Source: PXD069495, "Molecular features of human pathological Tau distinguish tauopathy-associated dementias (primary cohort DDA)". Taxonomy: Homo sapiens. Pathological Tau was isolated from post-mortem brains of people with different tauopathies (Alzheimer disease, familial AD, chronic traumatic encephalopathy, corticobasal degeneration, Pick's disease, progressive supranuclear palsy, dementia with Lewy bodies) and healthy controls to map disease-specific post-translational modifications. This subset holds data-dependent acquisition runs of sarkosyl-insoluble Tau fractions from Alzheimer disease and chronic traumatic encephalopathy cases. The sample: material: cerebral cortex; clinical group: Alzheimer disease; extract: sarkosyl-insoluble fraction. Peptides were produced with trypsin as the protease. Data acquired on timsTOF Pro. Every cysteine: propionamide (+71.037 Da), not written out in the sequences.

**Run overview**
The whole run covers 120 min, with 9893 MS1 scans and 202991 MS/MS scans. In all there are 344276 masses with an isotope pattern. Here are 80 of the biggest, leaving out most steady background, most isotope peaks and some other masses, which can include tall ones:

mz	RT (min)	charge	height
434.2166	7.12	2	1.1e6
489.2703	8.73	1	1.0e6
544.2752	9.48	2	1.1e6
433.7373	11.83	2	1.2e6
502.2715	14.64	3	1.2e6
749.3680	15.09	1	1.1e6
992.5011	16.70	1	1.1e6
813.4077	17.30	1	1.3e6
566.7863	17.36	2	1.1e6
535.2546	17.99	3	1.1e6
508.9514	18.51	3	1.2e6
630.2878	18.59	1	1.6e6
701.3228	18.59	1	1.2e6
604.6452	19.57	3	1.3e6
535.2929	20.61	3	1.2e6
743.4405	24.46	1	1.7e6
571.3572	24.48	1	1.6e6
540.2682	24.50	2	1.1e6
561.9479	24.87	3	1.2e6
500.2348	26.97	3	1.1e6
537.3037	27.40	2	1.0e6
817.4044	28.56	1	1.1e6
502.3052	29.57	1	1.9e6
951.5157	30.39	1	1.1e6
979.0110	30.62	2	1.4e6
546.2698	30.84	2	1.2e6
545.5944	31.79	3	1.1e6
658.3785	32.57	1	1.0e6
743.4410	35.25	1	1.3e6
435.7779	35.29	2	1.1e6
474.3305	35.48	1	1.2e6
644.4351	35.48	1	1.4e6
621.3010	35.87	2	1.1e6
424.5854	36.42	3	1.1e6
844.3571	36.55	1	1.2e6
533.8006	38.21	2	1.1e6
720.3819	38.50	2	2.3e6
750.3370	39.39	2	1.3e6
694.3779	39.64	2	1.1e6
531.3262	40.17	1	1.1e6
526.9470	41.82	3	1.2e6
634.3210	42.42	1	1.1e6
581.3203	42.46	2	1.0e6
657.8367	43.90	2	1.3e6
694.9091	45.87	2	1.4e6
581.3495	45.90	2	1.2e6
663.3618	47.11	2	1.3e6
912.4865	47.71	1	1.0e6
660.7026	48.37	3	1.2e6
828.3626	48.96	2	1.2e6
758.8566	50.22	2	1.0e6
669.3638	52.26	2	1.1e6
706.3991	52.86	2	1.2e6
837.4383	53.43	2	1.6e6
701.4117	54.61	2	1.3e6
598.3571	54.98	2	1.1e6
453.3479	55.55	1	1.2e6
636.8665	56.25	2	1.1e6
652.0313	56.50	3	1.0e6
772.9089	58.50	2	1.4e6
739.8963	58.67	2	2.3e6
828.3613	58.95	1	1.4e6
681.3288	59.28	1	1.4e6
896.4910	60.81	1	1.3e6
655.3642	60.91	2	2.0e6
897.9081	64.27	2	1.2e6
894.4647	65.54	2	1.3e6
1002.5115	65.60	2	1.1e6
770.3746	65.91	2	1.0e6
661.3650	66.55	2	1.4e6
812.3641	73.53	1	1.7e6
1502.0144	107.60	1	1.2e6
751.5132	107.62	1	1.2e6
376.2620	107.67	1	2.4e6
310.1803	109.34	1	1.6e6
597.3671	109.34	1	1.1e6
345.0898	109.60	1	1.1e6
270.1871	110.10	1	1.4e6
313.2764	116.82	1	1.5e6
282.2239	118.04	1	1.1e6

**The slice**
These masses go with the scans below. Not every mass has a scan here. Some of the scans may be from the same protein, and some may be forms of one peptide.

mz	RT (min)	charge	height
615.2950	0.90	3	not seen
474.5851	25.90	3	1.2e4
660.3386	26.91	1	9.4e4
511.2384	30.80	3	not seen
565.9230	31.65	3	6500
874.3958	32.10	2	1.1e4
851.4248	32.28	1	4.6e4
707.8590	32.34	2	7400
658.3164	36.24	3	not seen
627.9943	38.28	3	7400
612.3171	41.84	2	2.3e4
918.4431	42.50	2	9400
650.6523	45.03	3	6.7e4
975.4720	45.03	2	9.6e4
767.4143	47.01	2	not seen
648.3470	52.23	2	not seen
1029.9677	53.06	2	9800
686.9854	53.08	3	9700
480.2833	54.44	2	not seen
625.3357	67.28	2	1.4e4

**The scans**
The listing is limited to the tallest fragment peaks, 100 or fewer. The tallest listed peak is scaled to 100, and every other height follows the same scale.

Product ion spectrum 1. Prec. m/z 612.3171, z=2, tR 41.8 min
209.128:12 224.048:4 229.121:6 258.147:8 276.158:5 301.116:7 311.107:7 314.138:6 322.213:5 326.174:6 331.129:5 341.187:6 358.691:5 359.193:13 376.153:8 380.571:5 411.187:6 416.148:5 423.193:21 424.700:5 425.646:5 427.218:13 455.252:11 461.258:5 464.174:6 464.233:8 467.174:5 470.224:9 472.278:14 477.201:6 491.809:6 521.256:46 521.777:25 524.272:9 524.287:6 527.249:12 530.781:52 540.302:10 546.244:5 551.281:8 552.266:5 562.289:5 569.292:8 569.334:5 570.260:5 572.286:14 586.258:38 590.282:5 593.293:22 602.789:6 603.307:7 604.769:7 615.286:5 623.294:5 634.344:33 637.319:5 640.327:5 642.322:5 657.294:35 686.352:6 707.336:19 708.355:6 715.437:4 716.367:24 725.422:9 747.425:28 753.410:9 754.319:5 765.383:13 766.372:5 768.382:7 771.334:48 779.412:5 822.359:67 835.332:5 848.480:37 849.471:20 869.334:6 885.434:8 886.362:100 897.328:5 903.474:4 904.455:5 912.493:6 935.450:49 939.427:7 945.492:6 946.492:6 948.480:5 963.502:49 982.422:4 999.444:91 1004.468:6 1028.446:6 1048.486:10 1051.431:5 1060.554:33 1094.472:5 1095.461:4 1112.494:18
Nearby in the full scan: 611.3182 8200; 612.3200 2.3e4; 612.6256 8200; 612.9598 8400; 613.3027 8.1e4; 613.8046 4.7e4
Assignments: y2 = 276.158; y4 = 464.233; y5 = 521.256; y6 = 634.344; y7 = 747.425; y8 = 848.480; y9 = 963.502; y10 = 1060.554; y10^2 = 530.781; b3 = 376.153; b4 = 477.201; b5 = 590.282; b9 = 948.480; y2-18 = 258.147; y3-18 = 359.193; y9-18 = 945.492; y9-17 = 946.492; y10-18^2 = 521.777; a5 = 562.289; prec-18^2 = 603.307; PDT internal = 314.138; PDTL internal = 427.218; PDTLL internal = 540.302
Candidate peptides:
* YPDTLLGSTEK | 99%

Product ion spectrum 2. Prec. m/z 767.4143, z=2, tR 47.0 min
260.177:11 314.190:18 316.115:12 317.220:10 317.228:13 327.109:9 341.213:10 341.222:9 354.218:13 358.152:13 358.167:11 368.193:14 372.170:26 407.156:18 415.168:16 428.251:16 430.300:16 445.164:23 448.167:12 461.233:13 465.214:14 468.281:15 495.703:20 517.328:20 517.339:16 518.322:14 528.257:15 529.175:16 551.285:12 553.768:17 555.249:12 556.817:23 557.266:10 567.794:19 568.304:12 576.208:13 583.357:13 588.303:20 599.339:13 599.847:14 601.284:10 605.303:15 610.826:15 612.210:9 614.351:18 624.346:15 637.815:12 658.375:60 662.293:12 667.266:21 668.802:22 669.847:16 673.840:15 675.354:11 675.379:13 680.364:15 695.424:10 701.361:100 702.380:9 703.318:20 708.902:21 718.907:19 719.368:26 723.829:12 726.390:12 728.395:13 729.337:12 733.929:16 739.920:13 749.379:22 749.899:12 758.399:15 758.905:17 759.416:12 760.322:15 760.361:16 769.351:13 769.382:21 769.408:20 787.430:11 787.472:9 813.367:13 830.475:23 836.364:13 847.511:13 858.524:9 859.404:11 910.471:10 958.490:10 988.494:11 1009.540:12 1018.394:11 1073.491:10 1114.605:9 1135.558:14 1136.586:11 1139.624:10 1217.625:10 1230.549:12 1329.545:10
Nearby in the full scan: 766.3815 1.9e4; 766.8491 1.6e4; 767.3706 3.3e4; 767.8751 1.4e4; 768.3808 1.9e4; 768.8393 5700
Assignments: y3 = 317.220; y4 = 430.300; y5 = 517.339; y11^2 = 567.794; y12^2 = 624.346; b7 = 588.303; b8 = 703.318; b13 = 1217.625; b14^2 = 637.815; prec-18^2 = 758.399; prec-17^2 = 758.905
Candidate peptides:
* GAGTLSTDKGESLGIK | 55%

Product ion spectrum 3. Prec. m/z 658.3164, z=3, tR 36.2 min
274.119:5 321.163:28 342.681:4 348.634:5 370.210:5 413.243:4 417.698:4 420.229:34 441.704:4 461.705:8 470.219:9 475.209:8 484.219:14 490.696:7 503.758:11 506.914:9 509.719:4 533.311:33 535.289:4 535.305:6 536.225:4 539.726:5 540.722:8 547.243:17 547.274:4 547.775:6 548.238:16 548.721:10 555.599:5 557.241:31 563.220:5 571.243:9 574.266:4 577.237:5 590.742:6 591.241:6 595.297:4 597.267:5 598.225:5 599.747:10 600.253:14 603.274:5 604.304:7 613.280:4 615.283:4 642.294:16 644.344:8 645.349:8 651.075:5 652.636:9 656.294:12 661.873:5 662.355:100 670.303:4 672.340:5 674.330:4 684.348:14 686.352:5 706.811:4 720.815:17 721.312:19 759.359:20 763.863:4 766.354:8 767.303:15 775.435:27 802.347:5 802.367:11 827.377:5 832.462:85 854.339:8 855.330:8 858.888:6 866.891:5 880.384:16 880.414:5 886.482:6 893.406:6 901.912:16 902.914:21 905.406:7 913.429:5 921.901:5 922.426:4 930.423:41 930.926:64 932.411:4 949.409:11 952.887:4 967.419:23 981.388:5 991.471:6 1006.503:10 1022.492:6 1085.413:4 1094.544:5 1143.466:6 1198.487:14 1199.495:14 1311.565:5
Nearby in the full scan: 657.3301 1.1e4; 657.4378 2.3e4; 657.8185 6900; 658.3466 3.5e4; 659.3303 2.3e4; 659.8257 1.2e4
Assignments: y2 = 321.163; y3 = 420.229; y4 = 533.311; y5 = 662.355; y6 = 775.435; y7 = 832.462; y8 = 1006.503; y8^2 = 503.758; y9^2 = 547.274; y10^2 = 604.304; y14^2 = 802.367; y16^2 = 901.912; y17^2 = 930.423; b4 = 370.210; b8 = 766.354; b9 = 880.384; b10 = 967.419; b10^2 = 484.219; b11^2 = 571.243; b12 = 1198.487; b12^2 = 599.747; b13 = 1311.565; b13^2 = 656.294; b14^2 = 720.815; y5-18 = 644.344; y10-18^2 = 595.297; y16-17^2 = 893.406; y17-17^2 = 921.901; b10-18 = 949.409; b10-18^2 = 475.209; b12-18^2 = 590.742; b12-17^2 = 591.241; b17-17^2 = 905.406; prec-17^3 = 652.636; GIEI internal = 413.243; y9^2 isotope = 547.775; b12^2 isotope = 600.253; b14^2 isotope = 721.312; y17^2 isotope = 930.926; b12 isotope = 1199.495
Candidate peptides:
* IGAQSHGDNSCGIEIVCK | 99%

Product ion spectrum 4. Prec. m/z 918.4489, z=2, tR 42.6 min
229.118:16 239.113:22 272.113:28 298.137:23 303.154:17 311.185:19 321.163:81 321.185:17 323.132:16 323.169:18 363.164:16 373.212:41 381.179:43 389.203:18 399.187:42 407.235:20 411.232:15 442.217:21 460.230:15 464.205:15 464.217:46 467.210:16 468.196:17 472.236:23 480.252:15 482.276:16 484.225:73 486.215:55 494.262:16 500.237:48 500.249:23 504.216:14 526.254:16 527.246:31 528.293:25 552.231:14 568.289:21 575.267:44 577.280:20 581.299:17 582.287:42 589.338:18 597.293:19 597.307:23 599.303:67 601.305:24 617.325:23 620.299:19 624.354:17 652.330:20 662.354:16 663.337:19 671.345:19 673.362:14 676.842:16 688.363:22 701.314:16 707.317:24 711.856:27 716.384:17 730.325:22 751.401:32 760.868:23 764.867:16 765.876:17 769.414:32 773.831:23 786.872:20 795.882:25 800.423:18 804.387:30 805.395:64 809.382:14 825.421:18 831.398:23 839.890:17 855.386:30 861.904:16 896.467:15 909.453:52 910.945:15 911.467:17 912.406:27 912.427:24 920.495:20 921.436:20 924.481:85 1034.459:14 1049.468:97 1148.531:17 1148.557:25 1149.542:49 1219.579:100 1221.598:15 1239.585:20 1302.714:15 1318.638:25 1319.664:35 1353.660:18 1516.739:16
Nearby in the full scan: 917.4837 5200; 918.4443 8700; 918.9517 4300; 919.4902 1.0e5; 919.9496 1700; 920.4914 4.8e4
Assignments: y2 = 321.163; y3 = 484.225; y4 = 597.307; y6 = 855.386; y7 = 912.406; y8 = 1049.468; y9 = 1148.531; y10 = 1219.579; y11 = 1318.638; y13^2 = 760.868; y14^2 = 804.387; y15^2 = 861.904; b2 = 229.118; b6 = 617.325; b7 = 688.363; b9 = 924.481; b12 = 1239.585; b12^2 = 620.299; b13^2 = 676.842; y14-17^2 = 795.882; b3-18 = 298.137; b4-18 = 399.187; b5-18 = 500.237; b6-18 = 599.303; b8-18 = 769.414; b12-18 = 1221.598; prec-18^2 = 909.453; STTV internal = 389.203
Candidate peptides:
* LDSTTVAVHGEEIYCK | 99%

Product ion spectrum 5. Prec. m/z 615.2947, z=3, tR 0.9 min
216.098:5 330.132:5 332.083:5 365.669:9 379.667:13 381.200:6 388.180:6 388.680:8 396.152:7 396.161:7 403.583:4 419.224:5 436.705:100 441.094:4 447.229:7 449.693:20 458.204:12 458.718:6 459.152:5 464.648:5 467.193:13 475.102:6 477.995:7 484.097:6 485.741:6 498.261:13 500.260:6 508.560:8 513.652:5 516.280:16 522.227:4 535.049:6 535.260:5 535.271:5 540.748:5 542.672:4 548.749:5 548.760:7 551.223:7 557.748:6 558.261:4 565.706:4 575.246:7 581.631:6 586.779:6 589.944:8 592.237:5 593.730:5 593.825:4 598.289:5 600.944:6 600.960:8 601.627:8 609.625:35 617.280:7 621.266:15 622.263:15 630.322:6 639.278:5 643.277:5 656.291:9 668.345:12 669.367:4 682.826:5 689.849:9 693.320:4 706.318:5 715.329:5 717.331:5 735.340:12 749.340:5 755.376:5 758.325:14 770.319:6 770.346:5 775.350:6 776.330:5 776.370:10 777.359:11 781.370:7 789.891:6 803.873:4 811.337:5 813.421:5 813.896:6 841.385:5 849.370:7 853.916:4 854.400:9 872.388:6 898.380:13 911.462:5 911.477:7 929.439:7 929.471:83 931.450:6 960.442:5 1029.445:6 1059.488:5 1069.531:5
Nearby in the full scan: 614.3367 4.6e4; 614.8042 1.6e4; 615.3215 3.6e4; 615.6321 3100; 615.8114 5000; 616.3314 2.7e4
Assignments: y4 = 419.224; y5 = 516.280; y6 = 630.322; y9 = 929.471; y16^2 = 853.916; b3 = 396.152; b4 = 467.193; b6 = 621.266; b7 = 758.325; b7^2 = 379.667; b8^2 = 458.204; b14^2 = 770.346; b16^2 = 849.370; y5-18 = 498.261; y9-18 = 911.462; y10-17 = 1069.531; y10-17^2 = 535.271; b8-17 = 898.380; b8-17^2 = 449.693; b10-17^2 = 548.749; b12-17^2 = 656.291; prec-17^3 = 609.625; EEA internal = 330.132
Candidate peptides:
* HEEAPGHR[Deamidated]PTTNPNASK | 90%

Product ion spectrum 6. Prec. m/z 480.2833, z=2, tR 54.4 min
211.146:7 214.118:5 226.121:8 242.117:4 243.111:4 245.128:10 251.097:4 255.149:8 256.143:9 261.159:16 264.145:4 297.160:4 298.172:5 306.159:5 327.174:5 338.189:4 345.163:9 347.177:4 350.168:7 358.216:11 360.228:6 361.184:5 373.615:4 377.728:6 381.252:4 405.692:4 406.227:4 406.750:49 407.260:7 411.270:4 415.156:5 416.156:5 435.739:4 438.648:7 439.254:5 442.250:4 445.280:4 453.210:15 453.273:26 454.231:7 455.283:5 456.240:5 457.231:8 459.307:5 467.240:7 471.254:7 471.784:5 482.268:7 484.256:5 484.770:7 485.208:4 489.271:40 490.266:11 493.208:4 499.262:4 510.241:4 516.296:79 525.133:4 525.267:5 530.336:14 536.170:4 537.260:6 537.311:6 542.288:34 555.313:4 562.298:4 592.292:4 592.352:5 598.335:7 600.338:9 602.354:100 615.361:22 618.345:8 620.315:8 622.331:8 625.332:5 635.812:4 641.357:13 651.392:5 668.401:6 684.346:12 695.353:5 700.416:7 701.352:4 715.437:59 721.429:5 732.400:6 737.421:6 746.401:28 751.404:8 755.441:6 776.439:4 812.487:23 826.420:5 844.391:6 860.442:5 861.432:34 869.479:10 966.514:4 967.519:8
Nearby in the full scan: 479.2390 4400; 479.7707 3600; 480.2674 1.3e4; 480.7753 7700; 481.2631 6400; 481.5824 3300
Assignments: y2 = 261.159; y3 = 360.228; y4 = 489.271; y5 = 602.354; y6 = 715.437; y7 = 812.487; y7^2 = 406.750; b2 = 245.128; b3 = 358.216; b5 = 600.338; y4-18 = 471.254; PLIE internal = 453.273
Candidate peptides:
* FPLIEVNK | 99%

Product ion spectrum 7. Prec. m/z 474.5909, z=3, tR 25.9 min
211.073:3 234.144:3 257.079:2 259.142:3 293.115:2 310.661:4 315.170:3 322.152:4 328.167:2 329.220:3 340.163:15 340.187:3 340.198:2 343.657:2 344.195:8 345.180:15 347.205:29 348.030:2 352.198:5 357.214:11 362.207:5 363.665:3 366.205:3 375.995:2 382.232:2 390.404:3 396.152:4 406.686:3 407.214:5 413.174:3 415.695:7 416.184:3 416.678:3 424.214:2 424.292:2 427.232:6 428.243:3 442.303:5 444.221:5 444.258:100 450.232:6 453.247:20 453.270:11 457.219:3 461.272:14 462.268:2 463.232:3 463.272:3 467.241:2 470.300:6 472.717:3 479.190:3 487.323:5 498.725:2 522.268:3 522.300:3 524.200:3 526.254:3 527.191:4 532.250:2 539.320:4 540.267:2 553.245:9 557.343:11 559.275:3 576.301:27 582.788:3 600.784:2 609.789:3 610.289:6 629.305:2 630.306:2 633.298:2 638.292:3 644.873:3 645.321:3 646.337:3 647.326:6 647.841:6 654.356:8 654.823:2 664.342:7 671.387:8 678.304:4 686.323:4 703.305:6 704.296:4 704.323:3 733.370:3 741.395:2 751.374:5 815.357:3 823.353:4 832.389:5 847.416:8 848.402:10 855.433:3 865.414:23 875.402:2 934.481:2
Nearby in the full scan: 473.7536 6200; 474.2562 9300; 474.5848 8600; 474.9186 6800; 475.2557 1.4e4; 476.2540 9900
Assignments: y3 = 347.205; y4 = 444.258; y5 = 557.343; y6 = 671.387; b3 = 340.163; b4 = 453.247; b6 = 664.342; b7 = 751.374; b8 = 865.414; y2-17 = 259.142; y4-17 = 427.232; y6-17 = 654.356; y7-17 = 741.395; y8-17 = 855.433; b3-18 = 322.152; b6-18 = 646.337; b7-18 = 733.370; b8-18 = 847.416; SNL internal = 315.170; THL internal = 352.198
Candidate peptides:
* TTHLPNSNLPATR | 99%

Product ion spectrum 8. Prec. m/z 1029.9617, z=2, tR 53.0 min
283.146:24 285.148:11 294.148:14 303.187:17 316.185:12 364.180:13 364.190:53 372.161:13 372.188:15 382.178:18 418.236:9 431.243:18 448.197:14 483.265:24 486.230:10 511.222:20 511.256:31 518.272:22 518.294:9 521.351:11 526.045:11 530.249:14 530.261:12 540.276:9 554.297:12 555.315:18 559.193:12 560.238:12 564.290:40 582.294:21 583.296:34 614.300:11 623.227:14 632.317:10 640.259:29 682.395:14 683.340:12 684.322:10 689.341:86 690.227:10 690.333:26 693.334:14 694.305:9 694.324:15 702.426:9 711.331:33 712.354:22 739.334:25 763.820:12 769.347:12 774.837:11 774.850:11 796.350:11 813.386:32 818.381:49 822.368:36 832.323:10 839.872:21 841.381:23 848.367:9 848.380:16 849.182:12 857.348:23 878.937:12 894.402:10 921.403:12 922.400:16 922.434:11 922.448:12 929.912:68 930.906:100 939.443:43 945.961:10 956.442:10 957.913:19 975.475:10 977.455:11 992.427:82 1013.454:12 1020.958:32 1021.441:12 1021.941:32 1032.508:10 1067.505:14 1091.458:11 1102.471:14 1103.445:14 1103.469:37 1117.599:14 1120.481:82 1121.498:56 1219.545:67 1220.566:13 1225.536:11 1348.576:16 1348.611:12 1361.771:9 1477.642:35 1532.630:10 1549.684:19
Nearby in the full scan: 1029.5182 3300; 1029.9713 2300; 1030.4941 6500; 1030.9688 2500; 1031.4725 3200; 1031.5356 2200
Assignments: y3 = 431.243; y4 = 518.272; y5 = 632.317; y6 = 689.341; y7 = 818.381; y8 = 992.427; y9 = 1120.481; y10 = 1219.545; y11 = 1348.611; y12 = 1477.642; y12^2 = 739.334; y13^2 = 774.837; y14^2 = 848.380; y15^2 = 929.912; b3 = 364.190; b4 = 511.256; b5 = 582.294; b6 = 711.331; b8 = 939.443; b9 = 1067.505; y5-18 = 614.300; y9-18 = 1102.471; y9-17 = 1103.469; y14-17^2 = 839.872; y15-17^2 = 921.403; b5-18 = 564.290; b6-18 = 693.334; b7-18 = 822.368; a4 = 483.265; a5 = 554.297; a6 = 683.340; prec-18^2 = 1020.958; prec-17^2 = 1021.441; YFA internal = 382.178; YFAE internal = 511.222
Candidate peptides:
* TVYFAEEVQCEGNSFHK | 99%

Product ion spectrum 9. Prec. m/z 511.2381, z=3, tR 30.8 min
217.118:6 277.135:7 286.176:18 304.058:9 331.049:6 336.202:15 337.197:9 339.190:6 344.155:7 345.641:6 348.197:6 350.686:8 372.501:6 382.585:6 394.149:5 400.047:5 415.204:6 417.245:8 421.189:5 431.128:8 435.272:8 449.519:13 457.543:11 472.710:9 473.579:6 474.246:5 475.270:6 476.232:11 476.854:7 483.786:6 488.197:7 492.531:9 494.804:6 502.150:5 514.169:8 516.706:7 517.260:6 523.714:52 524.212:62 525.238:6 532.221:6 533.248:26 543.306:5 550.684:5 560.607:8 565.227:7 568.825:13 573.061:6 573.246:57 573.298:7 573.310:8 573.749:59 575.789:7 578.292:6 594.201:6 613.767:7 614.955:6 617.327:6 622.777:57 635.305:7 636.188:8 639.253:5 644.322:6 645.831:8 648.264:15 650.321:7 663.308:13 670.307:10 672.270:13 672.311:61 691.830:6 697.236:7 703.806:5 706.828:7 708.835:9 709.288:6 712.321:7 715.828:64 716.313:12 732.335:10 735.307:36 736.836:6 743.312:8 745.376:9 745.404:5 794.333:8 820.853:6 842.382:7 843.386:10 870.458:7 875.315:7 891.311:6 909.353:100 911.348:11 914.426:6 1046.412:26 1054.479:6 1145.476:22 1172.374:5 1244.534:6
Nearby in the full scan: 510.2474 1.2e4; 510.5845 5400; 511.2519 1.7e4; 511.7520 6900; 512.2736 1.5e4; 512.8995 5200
Assignments: y3 = 476.232; y4 = 533.248; y5 = 648.264; y6 = 735.307; y7 = 909.353; y8 = 1046.412; y8^2 = 523.714; y9 = 1145.476; y9^2 = 573.246; y10 = 1244.534; y10^2 = 622.777; y11^2 = 672.311; y12^2 = 715.828; y10-18^2 = 613.767; y11-18^2 = 663.308; y12-18^2 = 706.828; SVV internal = 286.176; VVH internal = 336.202; VVVH internal = 435.272; HCSD internal = 514.169; y8^2 isotope = 524.212; y9^2 isotope = 573.749
Candidate peptides:
* TSVVVHCSDGWDR | 99%

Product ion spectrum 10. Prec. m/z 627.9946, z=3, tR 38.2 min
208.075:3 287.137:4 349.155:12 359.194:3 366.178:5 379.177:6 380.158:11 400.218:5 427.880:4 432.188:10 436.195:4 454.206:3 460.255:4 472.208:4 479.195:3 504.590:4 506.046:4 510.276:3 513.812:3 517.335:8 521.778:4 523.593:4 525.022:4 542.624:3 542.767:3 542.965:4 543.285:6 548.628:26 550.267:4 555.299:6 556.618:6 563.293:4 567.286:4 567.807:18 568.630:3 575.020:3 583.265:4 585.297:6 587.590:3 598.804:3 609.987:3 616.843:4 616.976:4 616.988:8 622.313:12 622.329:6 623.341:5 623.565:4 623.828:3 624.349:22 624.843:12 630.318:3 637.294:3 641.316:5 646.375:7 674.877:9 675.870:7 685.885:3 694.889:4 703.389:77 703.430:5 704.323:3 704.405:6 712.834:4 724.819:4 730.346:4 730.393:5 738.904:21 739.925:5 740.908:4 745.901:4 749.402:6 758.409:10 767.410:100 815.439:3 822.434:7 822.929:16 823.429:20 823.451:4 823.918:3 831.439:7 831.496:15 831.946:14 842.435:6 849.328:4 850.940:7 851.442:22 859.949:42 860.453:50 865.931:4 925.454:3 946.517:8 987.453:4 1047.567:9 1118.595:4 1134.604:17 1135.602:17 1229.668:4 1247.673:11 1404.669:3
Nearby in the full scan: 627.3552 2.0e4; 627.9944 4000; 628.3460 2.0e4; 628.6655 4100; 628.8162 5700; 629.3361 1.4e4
Assignments: y5 = 517.335; y6 = 646.375; y7 = 703.389; y8 = 831.496; y9 = 946.517; y10 = 1047.567; y11 = 1134.604; y11^2 = 567.807; y12 = 1247.673; y12^2 = 624.349; y13^2 = 674.877; y15^2 = 738.904; y16^2 = 767.410; y17^2 = 831.439; y18^2 = 859.949; b3 = 349.155; y12-18 = 1229.668; y15-17^2 = 730.393; y16-18^2 = 758.409; y17-18^2 = 822.434; y17-17^2 = 822.929; y18-18^2 = 850.940; y18-17^2 = 851.442; b8-18 = 730.346; prec-17^3 = 622.313; GAGT internal = 287.137; GTLS internal = 359.194; y17-17^2 isotope = 823.429; y17^2 isotope = 831.946; y18^2 isotope = 860.453; y11 isotope = 1135.602
Candidate peptides:
* YGQGAGTLSTDKGESLGIK | 99%

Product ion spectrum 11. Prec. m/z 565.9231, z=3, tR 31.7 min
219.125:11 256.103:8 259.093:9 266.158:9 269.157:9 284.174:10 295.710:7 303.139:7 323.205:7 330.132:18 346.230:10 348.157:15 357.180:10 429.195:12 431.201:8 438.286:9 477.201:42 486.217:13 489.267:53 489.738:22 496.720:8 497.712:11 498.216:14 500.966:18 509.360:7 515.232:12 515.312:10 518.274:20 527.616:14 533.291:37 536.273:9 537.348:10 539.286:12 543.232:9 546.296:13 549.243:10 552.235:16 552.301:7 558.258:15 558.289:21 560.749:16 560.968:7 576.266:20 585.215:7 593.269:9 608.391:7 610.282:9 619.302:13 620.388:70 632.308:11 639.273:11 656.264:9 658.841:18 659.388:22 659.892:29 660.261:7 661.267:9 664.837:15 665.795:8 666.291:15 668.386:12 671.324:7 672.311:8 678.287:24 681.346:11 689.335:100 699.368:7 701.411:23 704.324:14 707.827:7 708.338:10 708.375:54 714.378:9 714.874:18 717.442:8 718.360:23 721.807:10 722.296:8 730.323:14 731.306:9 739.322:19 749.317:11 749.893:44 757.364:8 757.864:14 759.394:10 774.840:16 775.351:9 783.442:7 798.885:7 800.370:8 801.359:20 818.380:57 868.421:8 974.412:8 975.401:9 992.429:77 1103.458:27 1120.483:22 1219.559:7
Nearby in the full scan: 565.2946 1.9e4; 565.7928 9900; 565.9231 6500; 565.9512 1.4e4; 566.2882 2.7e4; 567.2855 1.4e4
Compared with scan 8, the neutral mass is about 363.16 Da lighter. The peaks in common include scan 8's y5, y6, y7, y8, y9, y10, y12^2 and y13^2.
Assignments: y2 = 284.174; y4 = 518.274; y5 = 632.308; y6 = 689.335; y7 = 818.380; y8 = 992.429; y8^2 = 496.720; y9 = 1120.483; y9^2 = 560.749; y10 = 1219.559; y10^2 = 610.282; y12^2 = 739.322; y13^2 = 774.840; b3 = 348.157; b4 = 477.201; b5 = 576.266; b6 = 704.324; y6-18 = 671.324; y6-17 = 672.311; y7-18 = 800.370; y7-17 = 801.359; y8-18 = 974.412; y8-17 = 975.401; y9-17 = 1103.458; y9-17^2 = 552.235; y11-18^2 = 665.795; y11-17^2 = 666.291; y12-18^2 = 730.323; b5-18 = 558.258; AEE internal = 330.132; EVQ internal = 357.180
Candidate peptides:
* FAEEVQCEGNSFHK | 99%

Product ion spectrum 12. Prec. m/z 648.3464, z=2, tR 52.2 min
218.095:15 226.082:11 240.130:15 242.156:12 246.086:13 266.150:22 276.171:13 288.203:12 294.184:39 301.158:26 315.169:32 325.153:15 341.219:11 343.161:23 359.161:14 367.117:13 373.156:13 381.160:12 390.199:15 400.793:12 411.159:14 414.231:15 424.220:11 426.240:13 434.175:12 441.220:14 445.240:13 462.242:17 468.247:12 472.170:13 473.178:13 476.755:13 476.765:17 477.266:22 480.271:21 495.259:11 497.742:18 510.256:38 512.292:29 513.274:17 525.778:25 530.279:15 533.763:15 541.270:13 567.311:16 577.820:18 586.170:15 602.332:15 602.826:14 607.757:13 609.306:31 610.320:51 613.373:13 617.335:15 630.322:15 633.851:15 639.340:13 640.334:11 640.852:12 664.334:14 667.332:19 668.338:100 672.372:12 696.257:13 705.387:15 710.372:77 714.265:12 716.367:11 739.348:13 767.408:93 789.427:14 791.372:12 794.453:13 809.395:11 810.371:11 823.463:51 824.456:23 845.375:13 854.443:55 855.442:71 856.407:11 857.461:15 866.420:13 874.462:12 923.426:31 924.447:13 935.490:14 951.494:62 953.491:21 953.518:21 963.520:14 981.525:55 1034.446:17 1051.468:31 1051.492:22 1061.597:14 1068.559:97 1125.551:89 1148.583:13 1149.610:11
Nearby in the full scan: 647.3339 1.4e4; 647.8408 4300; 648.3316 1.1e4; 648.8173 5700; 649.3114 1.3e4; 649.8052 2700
Assignments: y2 = 294.184; y4 = 510.256; y6 = 710.372; y7 = 823.463; y9 = 981.525; y10 = 1068.559; b4 = 315.169; y2-18 = 276.171; y9-18 = 963.520; y10-18^2 = 525.778; y11-18 = 1149.610; prec-18^2 = 639.340
Candidate peptides:
* GAVSGTLTVTDFK | 99%

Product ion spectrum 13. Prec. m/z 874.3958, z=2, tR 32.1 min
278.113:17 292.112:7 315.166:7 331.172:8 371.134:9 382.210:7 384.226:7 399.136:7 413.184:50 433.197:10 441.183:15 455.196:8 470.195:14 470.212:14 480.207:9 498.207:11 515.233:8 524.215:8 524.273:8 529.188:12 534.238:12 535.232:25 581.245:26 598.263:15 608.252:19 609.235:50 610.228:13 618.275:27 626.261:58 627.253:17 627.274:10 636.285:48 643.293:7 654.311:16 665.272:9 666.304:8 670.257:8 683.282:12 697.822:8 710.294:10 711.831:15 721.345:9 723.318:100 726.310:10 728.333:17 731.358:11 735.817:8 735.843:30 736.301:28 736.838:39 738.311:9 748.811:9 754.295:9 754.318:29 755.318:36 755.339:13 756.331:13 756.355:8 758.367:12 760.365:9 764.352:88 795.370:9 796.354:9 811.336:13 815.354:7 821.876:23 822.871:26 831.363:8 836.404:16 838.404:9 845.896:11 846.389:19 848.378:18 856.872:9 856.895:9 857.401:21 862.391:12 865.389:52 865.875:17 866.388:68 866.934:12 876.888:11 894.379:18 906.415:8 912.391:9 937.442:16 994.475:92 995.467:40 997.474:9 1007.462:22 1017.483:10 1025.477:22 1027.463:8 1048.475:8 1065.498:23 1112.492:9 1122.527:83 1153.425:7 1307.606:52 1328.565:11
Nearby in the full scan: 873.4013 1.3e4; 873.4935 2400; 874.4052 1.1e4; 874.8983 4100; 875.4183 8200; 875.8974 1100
Assignments: y3 = 292.112; y5 = 535.232; y6 = 636.285; y7 = 723.318; y8 = 836.404; y9 = 937.442; y10 = 994.475; y11 = 1065.498; y12 = 1122.527; y14 = 1307.606; y14^2 = 654.311; y15^2 = 735.843; y16^2 = 764.352; y17^2 = 845.896; b3 = 278.113; b4 = 441.183; b5 = 498.207; b6 = 626.261; b7 = 683.282; b8 = 754.318; b9 = 811.336; b10 = 912.391; b11 = 1025.477; b12 = 1112.492; b14 = 1328.565; b17^2 = 821.876; y6-18 = 618.275; y11-17 = 1048.475; y16-18^2 = 755.339; b6-18 = 608.252; b6-17 = 609.235; b7-18 = 665.272; b8-18 = 736.301; b10-18 = 894.379; b11-18 = 1007.462; a4 = 413.184; a6 = 598.263; a11 = 997.474; prec-18^2 = 865.389; prec-17^2 = 865.875; KGE internal = 315.166
Candidate peptides:
* GYGYGQGAGTLSTDKGES | 99%

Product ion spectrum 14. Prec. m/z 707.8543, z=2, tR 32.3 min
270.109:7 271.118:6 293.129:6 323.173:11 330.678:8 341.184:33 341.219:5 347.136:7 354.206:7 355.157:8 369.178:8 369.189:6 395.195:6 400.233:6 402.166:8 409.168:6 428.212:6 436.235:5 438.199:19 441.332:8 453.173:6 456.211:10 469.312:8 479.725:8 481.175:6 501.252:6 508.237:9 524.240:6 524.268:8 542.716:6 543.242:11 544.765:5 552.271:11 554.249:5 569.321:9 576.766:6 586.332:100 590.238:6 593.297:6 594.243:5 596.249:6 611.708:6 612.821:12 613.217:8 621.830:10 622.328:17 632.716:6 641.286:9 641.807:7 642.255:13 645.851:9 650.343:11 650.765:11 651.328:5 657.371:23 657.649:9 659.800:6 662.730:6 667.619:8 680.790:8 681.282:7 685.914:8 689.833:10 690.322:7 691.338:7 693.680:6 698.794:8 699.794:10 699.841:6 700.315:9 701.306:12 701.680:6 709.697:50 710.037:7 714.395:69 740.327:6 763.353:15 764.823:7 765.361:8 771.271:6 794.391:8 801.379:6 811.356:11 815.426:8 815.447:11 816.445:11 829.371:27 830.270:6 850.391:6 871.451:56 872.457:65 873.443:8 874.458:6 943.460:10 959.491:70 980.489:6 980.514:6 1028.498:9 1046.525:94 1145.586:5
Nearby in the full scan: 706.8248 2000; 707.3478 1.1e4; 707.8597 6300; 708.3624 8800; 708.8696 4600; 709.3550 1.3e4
Assignments: y6 = 586.332; y7 = 657.371; y8 = 714.395; y9 = 815.447; y10 = 872.457; y11 = 959.491; y12 = 1046.525; y13 = 1145.586; y14^2 = 621.830; y15^2 = 650.343; b3 = 270.109; b4 = 369.178; b5 = 456.211; b6 = 543.242; b8 = 701.306; b10 = 829.371; y14-18^2 = 612.821; b5-18 = 438.199; b9-18 = 740.327; b10-18 = 811.356; a4 = 341.184; a5 = 428.212; a10 = 801.379; y9 isotope = 816.445
Candidate peptides:
* N[Deamidated]GPVSSGTGAPGSLGR | 98%

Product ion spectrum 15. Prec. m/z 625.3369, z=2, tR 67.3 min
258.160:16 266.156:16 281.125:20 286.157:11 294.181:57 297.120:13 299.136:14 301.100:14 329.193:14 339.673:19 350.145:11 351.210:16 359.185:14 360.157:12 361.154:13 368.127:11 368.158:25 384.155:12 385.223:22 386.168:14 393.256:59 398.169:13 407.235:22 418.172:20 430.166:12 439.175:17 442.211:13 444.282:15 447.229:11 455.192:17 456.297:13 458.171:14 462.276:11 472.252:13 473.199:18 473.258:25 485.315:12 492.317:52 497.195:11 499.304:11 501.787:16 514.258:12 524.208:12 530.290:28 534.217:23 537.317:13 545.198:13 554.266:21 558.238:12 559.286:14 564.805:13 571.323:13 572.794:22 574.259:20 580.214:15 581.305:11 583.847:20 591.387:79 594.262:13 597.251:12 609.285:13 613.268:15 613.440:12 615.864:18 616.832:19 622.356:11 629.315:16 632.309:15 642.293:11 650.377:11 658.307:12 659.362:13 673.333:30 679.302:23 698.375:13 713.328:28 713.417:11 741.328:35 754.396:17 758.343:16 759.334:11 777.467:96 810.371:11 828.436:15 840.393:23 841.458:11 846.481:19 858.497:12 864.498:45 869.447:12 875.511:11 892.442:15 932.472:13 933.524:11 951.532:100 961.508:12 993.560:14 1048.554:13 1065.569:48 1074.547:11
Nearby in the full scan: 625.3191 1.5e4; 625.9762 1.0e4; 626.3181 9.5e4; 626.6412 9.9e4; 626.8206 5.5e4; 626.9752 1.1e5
Assignments: y2 = 294.181; y4 = 492.317; y5 = 591.387; y6 = 777.467; y7 = 864.498; y8 = 951.532; y9 = 1065.569; b3 = 299.136; b4 = 386.168; b5 = 473.199; b7 = 758.343; y7-18 = 846.481; y8-18 = 933.524; y9-17 = 1048.554; b3-18 = 281.125; b4-18 = 368.158; b5-18 = 455.192; b7-17 = 741.328; b8-17 = 840.393; SSW internal = 361.154; WVV internal = 385.223; SWVV internal = 472.252
Candidate peptides:
* T[Dehydrated]TNSSWVVVFK | 45%
* TT[Dehydrated]NSSWVVVFK | 45%
The fragments leave the site open.

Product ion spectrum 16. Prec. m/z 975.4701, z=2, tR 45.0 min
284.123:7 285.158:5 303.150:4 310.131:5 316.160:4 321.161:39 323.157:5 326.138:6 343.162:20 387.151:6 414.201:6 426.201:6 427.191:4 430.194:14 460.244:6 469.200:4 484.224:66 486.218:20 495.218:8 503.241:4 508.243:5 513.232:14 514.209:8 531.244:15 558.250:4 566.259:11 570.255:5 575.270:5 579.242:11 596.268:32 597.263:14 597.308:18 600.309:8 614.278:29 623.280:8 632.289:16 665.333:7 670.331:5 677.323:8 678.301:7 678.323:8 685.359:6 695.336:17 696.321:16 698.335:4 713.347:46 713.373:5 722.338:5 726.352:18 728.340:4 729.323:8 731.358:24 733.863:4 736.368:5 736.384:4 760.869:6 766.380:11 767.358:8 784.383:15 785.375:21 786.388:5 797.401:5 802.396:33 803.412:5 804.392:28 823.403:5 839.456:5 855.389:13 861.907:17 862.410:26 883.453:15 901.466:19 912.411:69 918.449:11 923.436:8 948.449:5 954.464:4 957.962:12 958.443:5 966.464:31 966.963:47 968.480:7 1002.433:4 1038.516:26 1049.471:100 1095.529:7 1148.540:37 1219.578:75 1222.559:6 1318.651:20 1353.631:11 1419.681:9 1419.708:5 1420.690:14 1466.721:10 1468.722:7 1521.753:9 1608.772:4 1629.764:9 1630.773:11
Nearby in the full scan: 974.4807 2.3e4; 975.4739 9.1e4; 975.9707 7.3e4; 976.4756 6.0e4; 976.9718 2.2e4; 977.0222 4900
Compared with scan 4, this peptide measures about 114.04 Da heavier. Recurring here: scan 4's y7, y8, y9, y10, y11, y13^2, y14^2 and y15^2. Shifted by that mass: scan 4's b2 to 343.162 (b3 here), b6 to 731.358 (b7 here), b7 to 802.396 (b8 here), b9 to 1038.516 (b10 here), b12 to 1353.631 (b13 here).
Assignments: y2 = 321.161; y3 = 484.224; y4 = 597.308; y5 = 726.352; y6 = 855.389; y7 = 912.411; y8 = 1049.471; y9 = 1148.540; y10 = 1219.578; y11 = 1318.651; y12 = 1419.681; y13^2 = 760.869; y14^2 = 804.392; y15^2 = 861.907; y16^2 = 918.449; b3 = 343.162; b4 = 430.194; b5 = 531.244; b6 = 632.289; b7 = 731.358; b8 = 802.396; b9 = 901.466; b10 = 1038.516; b13 = 1353.631; b13^2 = 677.323; b14 = 1466.721; b14^2 = 733.863; b15 = 1629.764; y2-18 = 303.150; y9-17^2 = 566.259; b3-17 = 326.138; b5-18 = 513.232; b5-17 = 514.209; b6-18 = 614.278; b7-18 = 713.347; b8-18 = 784.383; b8-17 = 785.375; b9-18 = 883.453; prec-18^2 = 966.464; prec-17^2 = 966.963; y15^2 isotope = 862.410; y12 isotope = 1420.690; b15 isotope = 1630.773
Candidate peptides:
* NLDSTTVAVHGEEIYCK | 99%

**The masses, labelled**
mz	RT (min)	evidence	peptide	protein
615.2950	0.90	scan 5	HEEAPGHR[Deamidated]PTTNPNASK	CSRP1
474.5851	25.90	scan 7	TTHLPNSNLPATR	KCND3
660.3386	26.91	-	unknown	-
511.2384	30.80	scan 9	TSVVVHCSDGWDR	MTMR1 (or a close relative)
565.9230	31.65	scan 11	FAEEVQCEGNSFHK	CSRP1
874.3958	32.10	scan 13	GYGYGQGAGTLSTDKGES	CSRP1
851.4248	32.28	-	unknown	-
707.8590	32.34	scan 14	N[Deamidated]GPVSSGTGAPGSLGR	GPRIN1
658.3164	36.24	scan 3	IGAQSHGDNSCGIEIVCK	MTMR1
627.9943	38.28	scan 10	YGQGAGTLSTDKGESLGIK	CSRP1
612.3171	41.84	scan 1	YPDTLLGSTEK	KCND3
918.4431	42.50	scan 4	LDSTTVAVHGEEIYCK	CSRP1
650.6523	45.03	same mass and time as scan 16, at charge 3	NLDSTTVAVHGEEIYCK	CSRP1
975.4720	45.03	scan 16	NLDSTTVAVHGEEIYCK	CSRP1
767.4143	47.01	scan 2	GAGTLSTDKGESLGIK (uncertain)	CSRP1, if the peptide is right
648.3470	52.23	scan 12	GAVSGTLTVTDFK	MTMR1
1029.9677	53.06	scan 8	TVYFAEEVQCEGNSFHK	CSRP1
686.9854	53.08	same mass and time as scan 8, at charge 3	TVYFAEEVQCEGNSFHK	CSRP1
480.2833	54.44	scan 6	FPLIEVNK	RPA1
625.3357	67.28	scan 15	T[Dehydrated]TNSSWVVVFK (site uncertain)	PICALM

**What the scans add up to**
- Scans 1 and 7: 2 peptides of A-type voltage-gated potassium channel KCND3 (KCND3, Q9UK17). These scans cover residues 61-71 and 554-566 of its 655 residues.
- Scans 3, 9 and 12: 3 peptides of Phosphatidylinositol-3-phosphate phosphatase MTMR1 (MTMR1, Q13613). These scans cover residues 121-133, 160-177 and 432-444 of its 665 residues. 1 of the peptides could also come from a close relative.
- Scans 4, 5, 8, 10, 11, 13 and 16: 7 peptides of Cysteine and glycine-rich protein 1 (CSRP1, P21291). These scans cover residues 16-32, 43-59 and 70-108 of its 193 residues. Scan 2 may belong here too.